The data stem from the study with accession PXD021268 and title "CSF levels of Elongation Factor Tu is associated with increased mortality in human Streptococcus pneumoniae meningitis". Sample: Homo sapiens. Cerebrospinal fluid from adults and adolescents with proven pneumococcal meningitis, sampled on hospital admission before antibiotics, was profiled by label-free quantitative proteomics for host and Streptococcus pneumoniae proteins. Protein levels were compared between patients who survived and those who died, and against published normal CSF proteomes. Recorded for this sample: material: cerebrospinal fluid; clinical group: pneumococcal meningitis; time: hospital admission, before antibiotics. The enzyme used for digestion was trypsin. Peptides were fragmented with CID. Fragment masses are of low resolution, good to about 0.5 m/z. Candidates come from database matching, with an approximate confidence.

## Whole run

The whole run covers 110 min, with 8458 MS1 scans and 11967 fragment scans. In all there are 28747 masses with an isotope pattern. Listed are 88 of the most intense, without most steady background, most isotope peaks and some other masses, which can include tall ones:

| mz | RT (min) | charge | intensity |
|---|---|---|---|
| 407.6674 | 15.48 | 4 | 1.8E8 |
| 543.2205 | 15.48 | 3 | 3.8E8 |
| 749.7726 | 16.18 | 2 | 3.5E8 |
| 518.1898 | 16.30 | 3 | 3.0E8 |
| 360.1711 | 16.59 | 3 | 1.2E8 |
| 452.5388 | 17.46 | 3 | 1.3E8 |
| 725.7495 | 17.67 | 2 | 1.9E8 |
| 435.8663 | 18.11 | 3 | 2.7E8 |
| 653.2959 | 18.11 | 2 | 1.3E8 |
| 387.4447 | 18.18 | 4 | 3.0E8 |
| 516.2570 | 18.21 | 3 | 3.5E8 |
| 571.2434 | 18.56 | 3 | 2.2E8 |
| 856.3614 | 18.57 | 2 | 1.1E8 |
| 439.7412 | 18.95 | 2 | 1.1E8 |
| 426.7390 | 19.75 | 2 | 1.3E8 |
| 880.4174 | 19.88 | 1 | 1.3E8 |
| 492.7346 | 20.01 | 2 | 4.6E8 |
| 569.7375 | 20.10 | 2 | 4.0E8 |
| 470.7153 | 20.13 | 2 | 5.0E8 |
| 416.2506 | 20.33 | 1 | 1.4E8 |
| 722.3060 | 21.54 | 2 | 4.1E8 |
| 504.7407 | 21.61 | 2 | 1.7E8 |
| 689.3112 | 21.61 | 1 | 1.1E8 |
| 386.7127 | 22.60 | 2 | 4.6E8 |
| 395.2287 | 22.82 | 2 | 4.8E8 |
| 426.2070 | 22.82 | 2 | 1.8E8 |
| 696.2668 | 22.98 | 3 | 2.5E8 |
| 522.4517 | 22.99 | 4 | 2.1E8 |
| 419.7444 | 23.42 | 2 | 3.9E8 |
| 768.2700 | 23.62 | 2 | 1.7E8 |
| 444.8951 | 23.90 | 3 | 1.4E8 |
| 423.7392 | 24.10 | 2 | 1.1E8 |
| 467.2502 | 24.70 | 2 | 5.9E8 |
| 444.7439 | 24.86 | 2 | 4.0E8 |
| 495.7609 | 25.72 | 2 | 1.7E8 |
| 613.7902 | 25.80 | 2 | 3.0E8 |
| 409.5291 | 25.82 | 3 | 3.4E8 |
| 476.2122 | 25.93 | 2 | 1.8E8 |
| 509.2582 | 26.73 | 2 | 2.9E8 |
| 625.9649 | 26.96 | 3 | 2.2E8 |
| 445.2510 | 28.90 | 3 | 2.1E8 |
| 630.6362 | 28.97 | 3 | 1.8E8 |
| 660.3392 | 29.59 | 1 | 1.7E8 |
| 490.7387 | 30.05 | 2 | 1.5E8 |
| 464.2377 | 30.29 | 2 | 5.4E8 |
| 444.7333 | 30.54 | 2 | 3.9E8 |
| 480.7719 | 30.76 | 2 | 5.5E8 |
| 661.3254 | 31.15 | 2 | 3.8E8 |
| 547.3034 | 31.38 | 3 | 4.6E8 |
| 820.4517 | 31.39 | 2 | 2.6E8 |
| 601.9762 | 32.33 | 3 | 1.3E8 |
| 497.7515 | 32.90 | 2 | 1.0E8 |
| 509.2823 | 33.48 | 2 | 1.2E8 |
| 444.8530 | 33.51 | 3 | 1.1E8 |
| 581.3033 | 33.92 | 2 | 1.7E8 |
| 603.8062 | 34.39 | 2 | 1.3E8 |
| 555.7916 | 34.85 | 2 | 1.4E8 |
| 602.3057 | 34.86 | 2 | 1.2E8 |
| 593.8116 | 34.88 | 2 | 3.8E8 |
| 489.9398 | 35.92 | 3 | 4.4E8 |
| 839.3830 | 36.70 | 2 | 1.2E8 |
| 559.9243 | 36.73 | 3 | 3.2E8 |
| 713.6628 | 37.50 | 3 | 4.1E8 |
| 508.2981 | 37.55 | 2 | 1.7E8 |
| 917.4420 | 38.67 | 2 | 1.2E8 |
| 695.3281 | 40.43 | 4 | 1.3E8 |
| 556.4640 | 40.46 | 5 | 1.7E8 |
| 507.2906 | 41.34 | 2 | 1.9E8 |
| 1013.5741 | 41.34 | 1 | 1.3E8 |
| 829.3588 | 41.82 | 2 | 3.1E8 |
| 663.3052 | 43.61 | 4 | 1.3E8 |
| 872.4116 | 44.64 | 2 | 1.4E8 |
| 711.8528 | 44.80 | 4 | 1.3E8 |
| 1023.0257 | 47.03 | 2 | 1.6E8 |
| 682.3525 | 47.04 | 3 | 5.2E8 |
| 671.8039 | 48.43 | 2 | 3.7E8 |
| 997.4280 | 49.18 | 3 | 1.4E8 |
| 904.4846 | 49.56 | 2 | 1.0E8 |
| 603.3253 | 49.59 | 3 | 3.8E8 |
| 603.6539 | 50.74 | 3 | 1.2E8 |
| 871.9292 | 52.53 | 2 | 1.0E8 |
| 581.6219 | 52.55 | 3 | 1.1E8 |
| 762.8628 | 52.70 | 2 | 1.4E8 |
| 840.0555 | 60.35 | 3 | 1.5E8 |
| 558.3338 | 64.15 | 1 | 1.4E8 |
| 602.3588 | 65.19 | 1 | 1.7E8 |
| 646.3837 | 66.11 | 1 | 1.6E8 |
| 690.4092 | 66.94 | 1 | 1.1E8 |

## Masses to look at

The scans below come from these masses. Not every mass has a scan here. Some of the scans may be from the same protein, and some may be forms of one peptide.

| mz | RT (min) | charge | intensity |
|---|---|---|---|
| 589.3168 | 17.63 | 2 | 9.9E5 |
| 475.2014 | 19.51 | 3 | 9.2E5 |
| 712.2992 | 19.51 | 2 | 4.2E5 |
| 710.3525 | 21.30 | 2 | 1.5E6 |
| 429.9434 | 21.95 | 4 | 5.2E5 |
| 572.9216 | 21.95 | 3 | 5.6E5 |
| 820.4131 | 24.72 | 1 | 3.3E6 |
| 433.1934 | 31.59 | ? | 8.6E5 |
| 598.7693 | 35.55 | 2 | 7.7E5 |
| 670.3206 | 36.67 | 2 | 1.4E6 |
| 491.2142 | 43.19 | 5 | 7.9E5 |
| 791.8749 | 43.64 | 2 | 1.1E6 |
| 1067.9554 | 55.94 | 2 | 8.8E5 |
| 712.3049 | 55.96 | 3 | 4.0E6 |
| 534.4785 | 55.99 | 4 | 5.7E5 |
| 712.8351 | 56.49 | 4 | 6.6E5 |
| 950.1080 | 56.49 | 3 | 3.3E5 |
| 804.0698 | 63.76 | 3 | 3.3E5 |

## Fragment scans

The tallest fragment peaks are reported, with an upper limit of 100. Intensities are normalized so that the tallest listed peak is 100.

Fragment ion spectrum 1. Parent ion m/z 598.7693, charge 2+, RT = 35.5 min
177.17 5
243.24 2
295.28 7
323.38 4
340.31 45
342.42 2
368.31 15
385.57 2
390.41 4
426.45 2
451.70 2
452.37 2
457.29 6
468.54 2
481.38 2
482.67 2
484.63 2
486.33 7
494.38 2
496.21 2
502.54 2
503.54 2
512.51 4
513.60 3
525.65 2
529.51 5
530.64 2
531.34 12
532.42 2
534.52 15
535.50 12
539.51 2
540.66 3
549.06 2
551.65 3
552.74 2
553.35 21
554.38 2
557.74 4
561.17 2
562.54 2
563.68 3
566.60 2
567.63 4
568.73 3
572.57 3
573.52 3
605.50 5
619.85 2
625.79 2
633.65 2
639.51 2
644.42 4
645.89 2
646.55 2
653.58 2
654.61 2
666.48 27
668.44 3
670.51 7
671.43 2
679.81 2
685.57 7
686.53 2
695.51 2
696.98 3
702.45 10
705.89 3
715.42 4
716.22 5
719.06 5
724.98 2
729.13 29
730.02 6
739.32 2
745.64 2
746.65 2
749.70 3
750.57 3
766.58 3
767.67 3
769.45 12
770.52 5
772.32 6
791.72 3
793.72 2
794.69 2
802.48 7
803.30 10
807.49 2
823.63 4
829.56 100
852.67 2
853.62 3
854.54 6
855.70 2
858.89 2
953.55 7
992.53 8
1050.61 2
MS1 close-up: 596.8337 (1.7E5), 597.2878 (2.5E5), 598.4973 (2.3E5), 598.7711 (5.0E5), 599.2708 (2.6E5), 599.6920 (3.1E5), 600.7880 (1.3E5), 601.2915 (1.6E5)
First choice: (cam)-FYYIYNEK - favoured, 70%; alternatively another sequence or form - outside chance, 30%
From: Complement C3 (C3, P01024), if the peptide is right
Fragment matches: {"y6": 829.56, "a2": 340.31, "y5": 666.48, "y4": 553.35, "b2": 368.31, "b3": 531.34, "y7": 992.53, "a1": 177.17, "y3": 390.41, "b4": 644.42, "b3 isotope": 532.42, "b5": 807.49, "y4 isotope": 554.38, "b7": 1050.61}

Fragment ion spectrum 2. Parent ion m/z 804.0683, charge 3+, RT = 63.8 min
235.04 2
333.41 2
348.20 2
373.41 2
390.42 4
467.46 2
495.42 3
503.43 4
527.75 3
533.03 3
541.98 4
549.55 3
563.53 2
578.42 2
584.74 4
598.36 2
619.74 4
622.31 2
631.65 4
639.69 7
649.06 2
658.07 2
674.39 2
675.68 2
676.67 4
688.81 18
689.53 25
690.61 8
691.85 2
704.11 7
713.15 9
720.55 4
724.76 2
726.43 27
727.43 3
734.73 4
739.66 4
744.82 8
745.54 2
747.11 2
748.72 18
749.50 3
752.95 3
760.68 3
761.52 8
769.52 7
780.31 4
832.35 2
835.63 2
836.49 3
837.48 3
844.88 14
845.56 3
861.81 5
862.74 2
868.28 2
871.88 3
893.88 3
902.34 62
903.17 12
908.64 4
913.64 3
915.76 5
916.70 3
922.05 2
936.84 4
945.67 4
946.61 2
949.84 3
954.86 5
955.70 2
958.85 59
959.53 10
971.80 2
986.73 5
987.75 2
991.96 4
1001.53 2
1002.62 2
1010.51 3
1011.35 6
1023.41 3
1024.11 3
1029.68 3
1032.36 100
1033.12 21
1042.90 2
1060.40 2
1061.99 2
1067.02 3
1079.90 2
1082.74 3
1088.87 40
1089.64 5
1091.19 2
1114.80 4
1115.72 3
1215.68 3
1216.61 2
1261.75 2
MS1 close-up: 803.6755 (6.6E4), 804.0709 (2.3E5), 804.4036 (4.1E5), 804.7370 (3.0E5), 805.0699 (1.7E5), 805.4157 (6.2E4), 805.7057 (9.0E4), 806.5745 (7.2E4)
First choice: none found

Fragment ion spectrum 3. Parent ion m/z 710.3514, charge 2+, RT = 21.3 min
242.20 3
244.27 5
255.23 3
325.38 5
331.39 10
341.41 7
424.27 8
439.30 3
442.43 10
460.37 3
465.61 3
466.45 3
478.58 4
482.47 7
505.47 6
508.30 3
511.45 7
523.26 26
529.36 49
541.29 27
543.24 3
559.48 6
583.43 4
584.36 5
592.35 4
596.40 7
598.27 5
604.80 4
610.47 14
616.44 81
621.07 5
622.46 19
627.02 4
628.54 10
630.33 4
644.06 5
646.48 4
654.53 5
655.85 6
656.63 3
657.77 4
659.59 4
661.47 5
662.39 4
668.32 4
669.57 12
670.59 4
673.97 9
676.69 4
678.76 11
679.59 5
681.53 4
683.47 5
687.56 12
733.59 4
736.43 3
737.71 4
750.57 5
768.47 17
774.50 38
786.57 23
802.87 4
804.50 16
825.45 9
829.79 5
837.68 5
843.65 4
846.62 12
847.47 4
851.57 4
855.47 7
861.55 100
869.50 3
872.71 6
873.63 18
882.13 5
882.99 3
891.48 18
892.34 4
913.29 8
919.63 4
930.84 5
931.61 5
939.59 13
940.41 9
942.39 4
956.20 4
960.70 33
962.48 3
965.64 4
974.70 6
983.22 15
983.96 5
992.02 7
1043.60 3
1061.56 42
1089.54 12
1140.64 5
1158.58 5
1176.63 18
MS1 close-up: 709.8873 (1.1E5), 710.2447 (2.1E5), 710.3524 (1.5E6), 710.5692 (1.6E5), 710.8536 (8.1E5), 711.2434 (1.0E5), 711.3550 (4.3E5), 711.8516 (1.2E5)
First choice: GTTVTVSSASPTSPK - secure, 99%
From: Immunoglobulin alpha-2 heavy chain (P0DOX2)
Fragment matches: {"y9": 861.55, "y6": 616.44, "y5": 529.36, "y11": 1061.56, "y8": 774.50, "y10": 960.70, "b6-H2O": 541.29, "b9-H2O": 786.57, "y13-H2O 2+": 622.46, "b10": 891.48, "b13": 1176.63, "b9": 804.50, "b12": 1089.54, "y7": 687.56, "b5-H2O": 442.43, "y3 or a4": 331.39, "b6": 559.48, "y2": 244.27, "b13-H2O": 1158.58, "b7": 646.48, "b8": 733.59, "b10 isotope": 892.34, "b3-H2O": 242.20, "y11-H2O": 1043.60, "b5": 460.37}

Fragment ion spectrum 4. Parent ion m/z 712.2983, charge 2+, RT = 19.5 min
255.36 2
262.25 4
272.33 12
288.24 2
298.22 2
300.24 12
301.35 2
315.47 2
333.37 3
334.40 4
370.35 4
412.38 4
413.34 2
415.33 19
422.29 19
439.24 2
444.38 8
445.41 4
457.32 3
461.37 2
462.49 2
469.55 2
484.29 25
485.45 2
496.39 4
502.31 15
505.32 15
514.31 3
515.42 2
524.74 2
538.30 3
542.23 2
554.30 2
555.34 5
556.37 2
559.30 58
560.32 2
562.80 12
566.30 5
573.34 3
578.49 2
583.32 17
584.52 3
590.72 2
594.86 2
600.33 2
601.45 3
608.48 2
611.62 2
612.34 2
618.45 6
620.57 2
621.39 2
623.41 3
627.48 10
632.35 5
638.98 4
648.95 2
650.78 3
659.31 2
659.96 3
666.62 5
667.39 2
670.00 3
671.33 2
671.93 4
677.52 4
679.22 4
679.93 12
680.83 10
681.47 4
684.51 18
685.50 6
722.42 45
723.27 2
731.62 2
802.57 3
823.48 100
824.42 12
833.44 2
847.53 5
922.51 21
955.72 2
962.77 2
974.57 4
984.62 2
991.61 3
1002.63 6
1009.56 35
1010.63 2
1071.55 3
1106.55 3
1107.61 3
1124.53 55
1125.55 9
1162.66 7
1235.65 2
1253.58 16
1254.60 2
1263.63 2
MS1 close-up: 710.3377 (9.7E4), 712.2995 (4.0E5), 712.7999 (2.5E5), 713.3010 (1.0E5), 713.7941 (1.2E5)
First choice: (cam)-LEDSVTYHC(cam)SR - probable, 85%; alternatively another sequence or form - outside chance, 15%
From: Complement factor B (CFB, P00751)
Fragment matches: {"y6": 823.48, "y4": 559.30, "y9": 1124.53, "y5": 722.42, "y8": 1009.56, "b4-H2O": 484.29, "y7": 922.51, "b3": 415.33, "y3": 422.29, "b6-H2O": 684.51, "b5-H2O": 583.32, "y10": 1253.58, "y8 2+": 505.32, "b4": 502.31, "b2": 300.24, "a2": 272.33, "y9 2+": 562.80, "y6 isotope": 824.42, "y10 2+": 627.48, "y9 isotope": 1125.55, "b9": 1162.66, "b8": 1002.63, "b6-H2O isotope": 685.50, "b7-H2O": 847.53, "a8": 974.57, "y2": 262.25, "y8-H2O": 991.61, "y9-H2O": 1106.55, "b5-H2O isotope": 584.52, "b5": 601.45, "b4-H2O isotope": 485.45, "y10-H2O": 1235.65, "y8 isotope": 1010.63, "y5 isotope": 723.27, "y4 isotope": 560.32, "y10 isotope": 1254.60}

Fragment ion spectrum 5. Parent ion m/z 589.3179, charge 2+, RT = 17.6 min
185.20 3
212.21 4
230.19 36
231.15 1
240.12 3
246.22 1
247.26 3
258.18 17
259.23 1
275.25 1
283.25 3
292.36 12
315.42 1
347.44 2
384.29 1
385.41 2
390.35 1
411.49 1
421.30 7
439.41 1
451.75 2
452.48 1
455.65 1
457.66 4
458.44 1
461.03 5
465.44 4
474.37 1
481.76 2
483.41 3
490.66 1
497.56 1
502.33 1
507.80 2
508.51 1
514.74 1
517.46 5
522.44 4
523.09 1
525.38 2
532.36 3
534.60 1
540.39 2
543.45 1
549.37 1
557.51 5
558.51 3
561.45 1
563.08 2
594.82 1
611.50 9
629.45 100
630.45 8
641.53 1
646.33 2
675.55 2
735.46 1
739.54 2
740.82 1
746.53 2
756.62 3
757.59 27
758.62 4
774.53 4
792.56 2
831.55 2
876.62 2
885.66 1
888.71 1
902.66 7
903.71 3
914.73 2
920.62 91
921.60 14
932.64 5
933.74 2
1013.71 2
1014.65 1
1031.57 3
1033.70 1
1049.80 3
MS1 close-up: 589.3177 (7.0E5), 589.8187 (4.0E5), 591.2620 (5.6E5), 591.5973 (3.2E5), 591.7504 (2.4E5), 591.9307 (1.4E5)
First choice: (cam)-SIYKPGQTVK - favoured, 80%; alternatively another sequence or form - outside chance, 20%
From: Alpha-2-macroglobulin (A2M, P01023), if the peptide is right
Fragment matches: {"y6": 629.45, "y8": 920.62, "a2": 230.19, "y7": 757.59, "b2": 258.18, "y8 isotope": 921.60, "y6-H2O": 611.50, "y6 isotope": 630.45, "y8-H2O": 902.66, "b3": 421.30, "y8 2+": 461.03, "y9 2+": 517.46, "b8": 932.64, "y7 isotope": 758.62, "b9": 1031.57, "y8-H2O isotope": 903.71, "b2-H2O": 240.12, "y7-H2O": 739.54, "a6": 675.55, "b8 isotope": 933.74}

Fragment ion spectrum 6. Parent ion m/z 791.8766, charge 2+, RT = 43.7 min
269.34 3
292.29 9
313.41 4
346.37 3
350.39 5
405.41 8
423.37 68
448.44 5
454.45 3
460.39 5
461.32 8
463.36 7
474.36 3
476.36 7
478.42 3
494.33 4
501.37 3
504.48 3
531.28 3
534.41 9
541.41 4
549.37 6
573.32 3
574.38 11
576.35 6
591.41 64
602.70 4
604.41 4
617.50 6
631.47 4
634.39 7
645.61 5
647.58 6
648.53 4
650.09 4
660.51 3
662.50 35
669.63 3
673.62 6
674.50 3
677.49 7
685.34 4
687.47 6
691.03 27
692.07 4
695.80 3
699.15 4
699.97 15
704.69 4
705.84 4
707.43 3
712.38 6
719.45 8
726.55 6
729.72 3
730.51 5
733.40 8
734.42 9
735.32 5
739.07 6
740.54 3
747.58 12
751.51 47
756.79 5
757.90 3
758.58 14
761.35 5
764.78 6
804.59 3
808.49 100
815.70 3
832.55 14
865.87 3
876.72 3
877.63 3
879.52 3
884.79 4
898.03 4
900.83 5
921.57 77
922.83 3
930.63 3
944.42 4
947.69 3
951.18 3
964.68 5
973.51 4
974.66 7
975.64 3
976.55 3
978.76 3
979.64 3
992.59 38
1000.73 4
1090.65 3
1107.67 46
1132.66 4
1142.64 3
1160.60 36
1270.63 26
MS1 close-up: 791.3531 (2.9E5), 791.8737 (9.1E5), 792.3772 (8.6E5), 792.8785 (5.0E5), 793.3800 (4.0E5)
First choice: IAQYWLGC(cam)PAPGHL - secure, 99%
From: Vitronectin (VTN, P04004)
Fragment matches: {"y8": 808.49, "y9": 921.57, "y4": 423.37, "y6": 591.41, "y7": 751.51, "y10": 1107.67, "b8": 992.59, "b10": 1160.60, "b5": 662.50, "y11": 1270.63, "y12 2+": 699.97, "b6-NH3": 758.58, "b7": 832.55, "a6": 747.58, "y6-NH3": 574.38, "y9 2+": 461.32, "a5": 634.39, "a4": 448.44, "b3": 313.41, "y5": 494.33, "b10-H2O": 1142.64, "a7": 804.59, "y2": 269.34}

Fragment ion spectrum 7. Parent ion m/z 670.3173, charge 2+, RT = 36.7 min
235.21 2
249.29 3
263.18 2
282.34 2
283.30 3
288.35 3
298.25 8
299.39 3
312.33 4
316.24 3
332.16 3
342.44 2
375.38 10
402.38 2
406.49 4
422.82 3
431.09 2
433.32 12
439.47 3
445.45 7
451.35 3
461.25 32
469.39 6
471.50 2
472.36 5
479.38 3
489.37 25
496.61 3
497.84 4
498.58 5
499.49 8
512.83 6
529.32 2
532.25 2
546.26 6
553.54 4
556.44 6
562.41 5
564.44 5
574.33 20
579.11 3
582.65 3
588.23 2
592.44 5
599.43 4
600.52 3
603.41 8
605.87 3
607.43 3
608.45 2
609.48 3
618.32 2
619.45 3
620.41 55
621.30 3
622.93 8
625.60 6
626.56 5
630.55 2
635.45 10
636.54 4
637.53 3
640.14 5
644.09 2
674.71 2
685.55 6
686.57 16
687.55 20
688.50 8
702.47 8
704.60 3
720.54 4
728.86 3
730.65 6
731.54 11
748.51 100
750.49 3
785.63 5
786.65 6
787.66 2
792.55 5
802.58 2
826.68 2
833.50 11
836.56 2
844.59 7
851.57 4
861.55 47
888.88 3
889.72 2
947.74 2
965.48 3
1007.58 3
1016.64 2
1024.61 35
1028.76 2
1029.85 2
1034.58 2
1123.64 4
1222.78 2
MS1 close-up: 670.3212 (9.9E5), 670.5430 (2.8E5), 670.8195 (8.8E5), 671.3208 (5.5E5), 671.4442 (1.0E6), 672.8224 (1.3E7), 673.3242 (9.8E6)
First choice: N(deam)TVYLQMNSLR - secure, 99%
From: Immunoglobulin alpha-2 heavy chain (P0DOX2)
Fragment matches: {"y6": 748.51, "y5": 620.41, "y7": 861.55, "y8": 1024.61, "b4-H2O": 461.25, "y4": 489.37, "b5-H2O": 574.33, "b7-H2O": 833.50, "y3": 375.38, "y5-NH3": 603.41, "b6-H2O": 702.47, "b3-H2O": 298.25, "y7-NH3": 844.59, "b5": 592.44, "y4-NH3": 472.36, "b7": 851.57, "b6": 720.54, "y9": 1123.64, "a4": 451.35, "b4": 479.38, "y8-NH3": 1007.58, "y5 isotope": 621.30, "b8": 965.48, "b3": 316.24, "b9-H2O": 1034.58}

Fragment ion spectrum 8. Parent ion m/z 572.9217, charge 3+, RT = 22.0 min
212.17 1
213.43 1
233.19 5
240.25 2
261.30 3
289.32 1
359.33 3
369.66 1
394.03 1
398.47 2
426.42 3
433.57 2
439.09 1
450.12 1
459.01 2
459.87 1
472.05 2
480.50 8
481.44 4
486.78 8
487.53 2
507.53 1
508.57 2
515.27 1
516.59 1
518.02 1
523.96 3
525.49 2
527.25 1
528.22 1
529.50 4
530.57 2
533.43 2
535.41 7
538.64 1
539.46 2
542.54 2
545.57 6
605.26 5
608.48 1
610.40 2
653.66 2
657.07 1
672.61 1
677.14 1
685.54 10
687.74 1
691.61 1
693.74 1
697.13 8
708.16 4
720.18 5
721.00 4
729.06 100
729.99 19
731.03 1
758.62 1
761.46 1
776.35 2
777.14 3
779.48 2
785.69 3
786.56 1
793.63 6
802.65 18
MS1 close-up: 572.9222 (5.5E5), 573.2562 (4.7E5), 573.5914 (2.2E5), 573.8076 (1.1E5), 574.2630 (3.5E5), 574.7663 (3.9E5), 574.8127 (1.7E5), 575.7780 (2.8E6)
First choice: IFSC(cam)SVM(ox)HEALHNR - secure, 99%
From: Immunoglobulin heavy constant gamma 3 (IGHG3, P01860)
Fragment matches: {"y12 2+": 729.06, "y13 2+": 802.65, "y11 2+": 685.54, "a2": 233.19, "y10 2+": 605.26, "b2": 261.30, "y3": 426.42, "y5": 610.40}

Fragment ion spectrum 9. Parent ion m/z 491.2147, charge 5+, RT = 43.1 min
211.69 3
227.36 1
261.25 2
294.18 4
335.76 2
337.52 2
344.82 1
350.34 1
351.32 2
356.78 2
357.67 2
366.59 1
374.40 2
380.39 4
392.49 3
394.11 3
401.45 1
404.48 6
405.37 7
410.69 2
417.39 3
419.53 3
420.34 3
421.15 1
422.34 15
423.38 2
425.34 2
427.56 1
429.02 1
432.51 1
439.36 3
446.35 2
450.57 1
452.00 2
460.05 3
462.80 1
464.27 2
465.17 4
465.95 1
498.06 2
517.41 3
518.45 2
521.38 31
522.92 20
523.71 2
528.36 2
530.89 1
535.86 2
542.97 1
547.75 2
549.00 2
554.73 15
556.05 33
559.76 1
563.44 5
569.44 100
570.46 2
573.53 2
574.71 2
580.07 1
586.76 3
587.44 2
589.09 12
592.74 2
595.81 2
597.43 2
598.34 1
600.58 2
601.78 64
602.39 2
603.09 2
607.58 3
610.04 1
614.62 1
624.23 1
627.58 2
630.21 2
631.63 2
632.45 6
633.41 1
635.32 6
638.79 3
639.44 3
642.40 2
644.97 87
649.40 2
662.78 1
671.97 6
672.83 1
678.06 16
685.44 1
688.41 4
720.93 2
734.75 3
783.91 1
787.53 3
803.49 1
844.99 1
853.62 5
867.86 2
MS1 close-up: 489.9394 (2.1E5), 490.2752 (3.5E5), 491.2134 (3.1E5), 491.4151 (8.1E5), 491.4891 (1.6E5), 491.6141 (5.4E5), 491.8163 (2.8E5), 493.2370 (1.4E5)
First choice: no reliable match

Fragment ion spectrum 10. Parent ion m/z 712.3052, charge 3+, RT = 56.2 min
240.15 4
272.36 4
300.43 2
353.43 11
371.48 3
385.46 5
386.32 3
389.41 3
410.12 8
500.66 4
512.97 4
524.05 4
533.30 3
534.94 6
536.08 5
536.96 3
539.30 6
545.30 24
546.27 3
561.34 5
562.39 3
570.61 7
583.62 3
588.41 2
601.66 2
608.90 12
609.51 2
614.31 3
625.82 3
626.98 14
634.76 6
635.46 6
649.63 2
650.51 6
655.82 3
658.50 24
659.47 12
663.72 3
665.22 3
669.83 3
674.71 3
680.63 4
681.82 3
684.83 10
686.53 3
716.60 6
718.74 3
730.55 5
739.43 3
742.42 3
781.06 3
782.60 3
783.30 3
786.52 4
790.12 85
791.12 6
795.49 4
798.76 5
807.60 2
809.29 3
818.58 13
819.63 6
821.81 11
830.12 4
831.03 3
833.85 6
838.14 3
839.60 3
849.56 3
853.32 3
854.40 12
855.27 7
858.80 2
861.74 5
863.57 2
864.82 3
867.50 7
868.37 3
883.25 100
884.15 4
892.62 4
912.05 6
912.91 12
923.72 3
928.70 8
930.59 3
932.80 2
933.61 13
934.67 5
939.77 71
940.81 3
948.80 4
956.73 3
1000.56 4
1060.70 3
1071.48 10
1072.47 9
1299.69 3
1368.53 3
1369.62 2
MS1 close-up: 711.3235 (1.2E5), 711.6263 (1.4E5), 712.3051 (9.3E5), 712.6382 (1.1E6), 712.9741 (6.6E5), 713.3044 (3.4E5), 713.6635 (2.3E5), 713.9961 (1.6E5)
First choice: EQLGEFYEALDC(cam)LC(cam)IPR and a sodium ion in place of a proton (+21.982 Da), position not fixed by the fragments - probable, 90%
From: Alpha-1-acid glycoprotein 2 (ORM2, P19652)
Fragment matches: {"y14 2+": 883.25, "y12 2+": 790.12, "y15 2+": 939.77, "y4": 545.30, "y5": 658.50, "y6": 818.58, "y13 2+": 854.40, "b3-H2O": 353.43, "y6 2+ or b4-H2O": 410.12, "b7": 867.50, "y6 isotope": 819.63, "y3": 385.46, "y2": 272.36, "y4 isotope": 546.27, "b7 isotope": 868.37}

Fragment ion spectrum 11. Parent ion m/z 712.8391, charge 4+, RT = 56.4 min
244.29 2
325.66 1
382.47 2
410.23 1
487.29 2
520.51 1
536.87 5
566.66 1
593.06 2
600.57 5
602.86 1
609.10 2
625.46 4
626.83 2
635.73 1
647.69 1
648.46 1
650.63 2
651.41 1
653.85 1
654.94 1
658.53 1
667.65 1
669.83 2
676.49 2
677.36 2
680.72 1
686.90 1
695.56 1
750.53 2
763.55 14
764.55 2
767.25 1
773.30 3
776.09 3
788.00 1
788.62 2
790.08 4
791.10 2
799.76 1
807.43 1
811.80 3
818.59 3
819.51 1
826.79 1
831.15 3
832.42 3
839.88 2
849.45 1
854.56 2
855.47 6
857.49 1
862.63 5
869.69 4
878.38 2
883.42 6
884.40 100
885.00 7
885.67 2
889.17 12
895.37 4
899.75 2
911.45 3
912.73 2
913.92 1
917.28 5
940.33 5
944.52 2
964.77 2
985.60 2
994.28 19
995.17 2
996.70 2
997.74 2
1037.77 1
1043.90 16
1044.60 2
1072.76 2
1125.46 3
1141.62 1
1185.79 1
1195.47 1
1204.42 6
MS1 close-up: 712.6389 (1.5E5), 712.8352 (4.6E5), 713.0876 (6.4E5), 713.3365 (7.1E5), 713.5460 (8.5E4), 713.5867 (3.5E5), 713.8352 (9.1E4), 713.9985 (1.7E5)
First choice: VVSMDENFHPLNELIPLVYIQDPK, carrying a potassium ion in place of a proton (+37.956 Da) at an undetermined site - probable, 90%
From: Alpha-2-macroglobulin (A2M, P01023)
Fragment matches: {"y22 3+": 884.40, "b17 2+": 994.28, "b18 2+": 1043.90, "y6": 763.55, "b15 2+": 889.17, "y5": 600.57, "y7": 862.63, "b14 2+": 832.42, "b13 2+": 776.09, "b19 2+": 1125.46, "y6 2+": 382.47, "y6 isotope": 764.55, "y4": 487.29}

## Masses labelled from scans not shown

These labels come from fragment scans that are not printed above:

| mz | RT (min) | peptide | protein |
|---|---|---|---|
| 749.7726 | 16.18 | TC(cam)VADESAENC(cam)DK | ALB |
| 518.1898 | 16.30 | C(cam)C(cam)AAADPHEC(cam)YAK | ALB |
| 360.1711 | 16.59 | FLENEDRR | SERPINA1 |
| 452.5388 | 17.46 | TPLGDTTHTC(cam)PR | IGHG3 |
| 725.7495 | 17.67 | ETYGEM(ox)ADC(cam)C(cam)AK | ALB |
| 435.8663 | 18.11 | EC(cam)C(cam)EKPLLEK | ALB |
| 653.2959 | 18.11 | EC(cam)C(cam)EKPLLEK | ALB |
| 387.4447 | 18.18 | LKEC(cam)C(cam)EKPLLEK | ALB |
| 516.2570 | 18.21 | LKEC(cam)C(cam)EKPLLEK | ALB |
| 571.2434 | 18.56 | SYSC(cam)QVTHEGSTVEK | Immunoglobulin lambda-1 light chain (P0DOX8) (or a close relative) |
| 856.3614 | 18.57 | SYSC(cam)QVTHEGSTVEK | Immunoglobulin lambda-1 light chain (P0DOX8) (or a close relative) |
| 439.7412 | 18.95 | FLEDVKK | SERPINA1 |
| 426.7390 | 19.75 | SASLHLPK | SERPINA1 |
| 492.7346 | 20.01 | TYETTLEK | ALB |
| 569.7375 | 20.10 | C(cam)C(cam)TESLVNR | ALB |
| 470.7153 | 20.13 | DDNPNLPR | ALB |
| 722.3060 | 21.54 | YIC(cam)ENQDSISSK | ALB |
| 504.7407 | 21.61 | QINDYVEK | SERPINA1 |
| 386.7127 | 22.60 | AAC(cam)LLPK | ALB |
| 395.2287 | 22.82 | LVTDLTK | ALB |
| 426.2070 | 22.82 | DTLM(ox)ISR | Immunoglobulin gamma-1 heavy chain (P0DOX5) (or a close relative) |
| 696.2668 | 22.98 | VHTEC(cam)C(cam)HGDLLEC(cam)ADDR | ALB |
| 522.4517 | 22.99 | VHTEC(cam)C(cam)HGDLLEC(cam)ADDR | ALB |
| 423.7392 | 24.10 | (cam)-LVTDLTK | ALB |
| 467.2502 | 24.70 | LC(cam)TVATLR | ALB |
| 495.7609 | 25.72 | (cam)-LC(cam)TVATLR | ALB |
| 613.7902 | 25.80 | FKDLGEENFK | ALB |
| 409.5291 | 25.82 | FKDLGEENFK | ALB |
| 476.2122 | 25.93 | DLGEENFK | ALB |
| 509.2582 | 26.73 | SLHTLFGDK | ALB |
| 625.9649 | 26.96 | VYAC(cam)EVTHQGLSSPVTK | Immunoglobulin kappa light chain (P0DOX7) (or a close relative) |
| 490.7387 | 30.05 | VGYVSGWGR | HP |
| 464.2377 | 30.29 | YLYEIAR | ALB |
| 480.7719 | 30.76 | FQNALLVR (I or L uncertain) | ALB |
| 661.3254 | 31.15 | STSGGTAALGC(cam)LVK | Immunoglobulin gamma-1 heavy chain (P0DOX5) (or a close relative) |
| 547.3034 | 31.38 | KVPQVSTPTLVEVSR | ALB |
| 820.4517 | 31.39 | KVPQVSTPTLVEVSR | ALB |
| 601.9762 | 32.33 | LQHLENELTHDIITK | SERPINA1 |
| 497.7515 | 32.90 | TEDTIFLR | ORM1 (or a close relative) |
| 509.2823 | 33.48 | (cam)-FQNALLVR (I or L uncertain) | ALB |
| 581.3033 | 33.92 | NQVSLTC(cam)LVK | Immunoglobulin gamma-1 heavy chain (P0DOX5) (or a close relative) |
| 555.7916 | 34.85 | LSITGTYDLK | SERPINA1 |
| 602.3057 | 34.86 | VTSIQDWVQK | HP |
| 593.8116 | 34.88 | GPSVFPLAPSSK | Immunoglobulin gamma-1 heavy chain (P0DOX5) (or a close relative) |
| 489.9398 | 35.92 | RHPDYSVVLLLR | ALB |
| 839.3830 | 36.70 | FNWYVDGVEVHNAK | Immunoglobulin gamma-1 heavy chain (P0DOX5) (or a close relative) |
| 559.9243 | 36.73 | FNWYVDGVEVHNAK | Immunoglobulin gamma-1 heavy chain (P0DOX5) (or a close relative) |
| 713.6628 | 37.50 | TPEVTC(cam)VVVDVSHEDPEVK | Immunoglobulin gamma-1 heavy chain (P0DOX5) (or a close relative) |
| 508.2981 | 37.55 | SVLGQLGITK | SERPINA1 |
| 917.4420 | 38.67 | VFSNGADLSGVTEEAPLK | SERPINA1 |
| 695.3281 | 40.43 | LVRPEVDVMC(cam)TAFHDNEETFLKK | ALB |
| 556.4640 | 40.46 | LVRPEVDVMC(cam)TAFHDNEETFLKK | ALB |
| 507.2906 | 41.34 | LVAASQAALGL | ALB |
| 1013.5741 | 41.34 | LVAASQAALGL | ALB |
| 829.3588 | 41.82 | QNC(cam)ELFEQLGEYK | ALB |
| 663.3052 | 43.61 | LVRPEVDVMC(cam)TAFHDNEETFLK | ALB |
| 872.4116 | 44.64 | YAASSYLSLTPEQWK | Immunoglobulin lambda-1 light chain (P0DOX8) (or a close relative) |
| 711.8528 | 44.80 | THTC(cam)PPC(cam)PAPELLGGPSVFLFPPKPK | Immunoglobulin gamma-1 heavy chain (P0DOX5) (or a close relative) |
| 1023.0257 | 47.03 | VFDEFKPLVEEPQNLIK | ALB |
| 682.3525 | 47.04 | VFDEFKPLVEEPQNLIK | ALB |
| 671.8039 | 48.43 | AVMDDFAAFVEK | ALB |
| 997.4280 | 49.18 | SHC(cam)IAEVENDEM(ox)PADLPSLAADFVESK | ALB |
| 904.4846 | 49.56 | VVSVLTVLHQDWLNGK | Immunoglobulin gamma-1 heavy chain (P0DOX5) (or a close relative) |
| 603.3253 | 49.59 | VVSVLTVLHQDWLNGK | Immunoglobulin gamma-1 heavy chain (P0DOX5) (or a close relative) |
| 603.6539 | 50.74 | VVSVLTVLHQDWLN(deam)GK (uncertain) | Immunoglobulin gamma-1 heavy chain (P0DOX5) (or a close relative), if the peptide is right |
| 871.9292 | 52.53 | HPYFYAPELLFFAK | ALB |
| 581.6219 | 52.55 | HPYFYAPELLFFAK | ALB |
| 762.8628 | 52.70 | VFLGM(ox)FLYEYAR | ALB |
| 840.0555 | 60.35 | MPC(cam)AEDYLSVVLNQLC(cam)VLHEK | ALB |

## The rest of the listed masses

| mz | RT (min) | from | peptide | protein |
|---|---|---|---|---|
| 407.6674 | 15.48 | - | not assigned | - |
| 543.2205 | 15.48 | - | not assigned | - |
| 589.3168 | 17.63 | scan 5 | (cam)-SIYKPGQTVK (uncertain) | A2M, if the peptide is right |
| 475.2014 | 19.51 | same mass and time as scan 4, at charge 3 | (cam)-LEDSVTYHC(cam)SR | CFB |
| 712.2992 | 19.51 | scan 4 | (cam)-LEDSVTYHC(cam)SR | CFB |
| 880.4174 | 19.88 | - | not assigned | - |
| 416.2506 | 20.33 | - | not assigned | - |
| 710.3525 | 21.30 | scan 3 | GTTVTVSSASPTSPK | Immunoglobulin alpha-2 heavy chain (P0DOX2) |
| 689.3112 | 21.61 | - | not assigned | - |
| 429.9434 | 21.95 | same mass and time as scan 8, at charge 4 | IFSC(cam)SVM(ox)HEALHNR | IGHG3 |
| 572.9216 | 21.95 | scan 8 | IFSC(cam)SVM(ox)HEALHNR | IGHG3 |
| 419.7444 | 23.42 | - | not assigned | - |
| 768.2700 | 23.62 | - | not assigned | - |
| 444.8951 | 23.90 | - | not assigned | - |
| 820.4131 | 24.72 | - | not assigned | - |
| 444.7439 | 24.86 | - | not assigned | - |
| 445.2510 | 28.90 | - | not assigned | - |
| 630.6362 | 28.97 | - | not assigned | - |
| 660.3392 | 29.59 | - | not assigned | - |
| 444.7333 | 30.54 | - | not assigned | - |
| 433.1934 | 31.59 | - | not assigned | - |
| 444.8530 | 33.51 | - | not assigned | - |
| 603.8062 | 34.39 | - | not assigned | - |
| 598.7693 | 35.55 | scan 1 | (cam)-FYYIYNEK (uncertain) | C3, if the peptide is right |
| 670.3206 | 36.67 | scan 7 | N(deam)TVYLQMNSLR | Immunoglobulin alpha-2 heavy chain (P0DOX2) |
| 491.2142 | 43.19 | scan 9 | not assigned | - |
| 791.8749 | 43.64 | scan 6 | IAQYWLGC(cam)PAPGHL | VTN |
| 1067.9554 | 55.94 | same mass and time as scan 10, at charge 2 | EQLGEFYEALDC(cam)LC(cam)IPR with a sodium ion in place of a proton (+21.982 Da) (unlocalised) | ORM2 |
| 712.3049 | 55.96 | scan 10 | EQLGEFYEALDC(cam)LC(cam)IPR with a sodium ion in place of a proton (+21.982 Da); the site is not settled | ORM2 |
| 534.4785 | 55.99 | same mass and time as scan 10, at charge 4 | EQLGEFYEALDC(cam)LC(cam)IPR with a sodium ion in place of a proton (+21.982 Da); the site is not settled | ORM2 |
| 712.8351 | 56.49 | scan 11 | VVSMDENFHPLNELIPLVYIQDPK, carrying a potassium ion in place of a proton (+37.956 Da) at an undetermined site | A2M |
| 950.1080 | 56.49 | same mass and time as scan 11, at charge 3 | VVSMDENFHPLNELIPLVYIQDPK and a potassium ion in place of a proton (+37.956 Da), position not fixed by the fragments | A2M |
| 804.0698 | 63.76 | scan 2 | not assigned | - |
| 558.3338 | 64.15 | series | likely an ethoxylated polymer, one of a series 44.026 Da apart in neutral mass | - |
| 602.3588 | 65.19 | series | likely an ethoxylated polymer, one of a series 44.026 Da apart in neutral mass | - |
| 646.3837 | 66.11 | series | likely an ethoxylated polymer, one of a series 44.026 Da apart in neutral mass | - |
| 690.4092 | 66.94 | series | likely an ethoxylated polymer, one of a series 44.026 Da apart in neutral mass | - |

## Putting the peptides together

- Scans 3 and 7: 2 peptides of Immunoglobulin alpha-2 heavy chain (P0DOX2). These scans cover residues 76-86 and 108-122 of its 455 residues.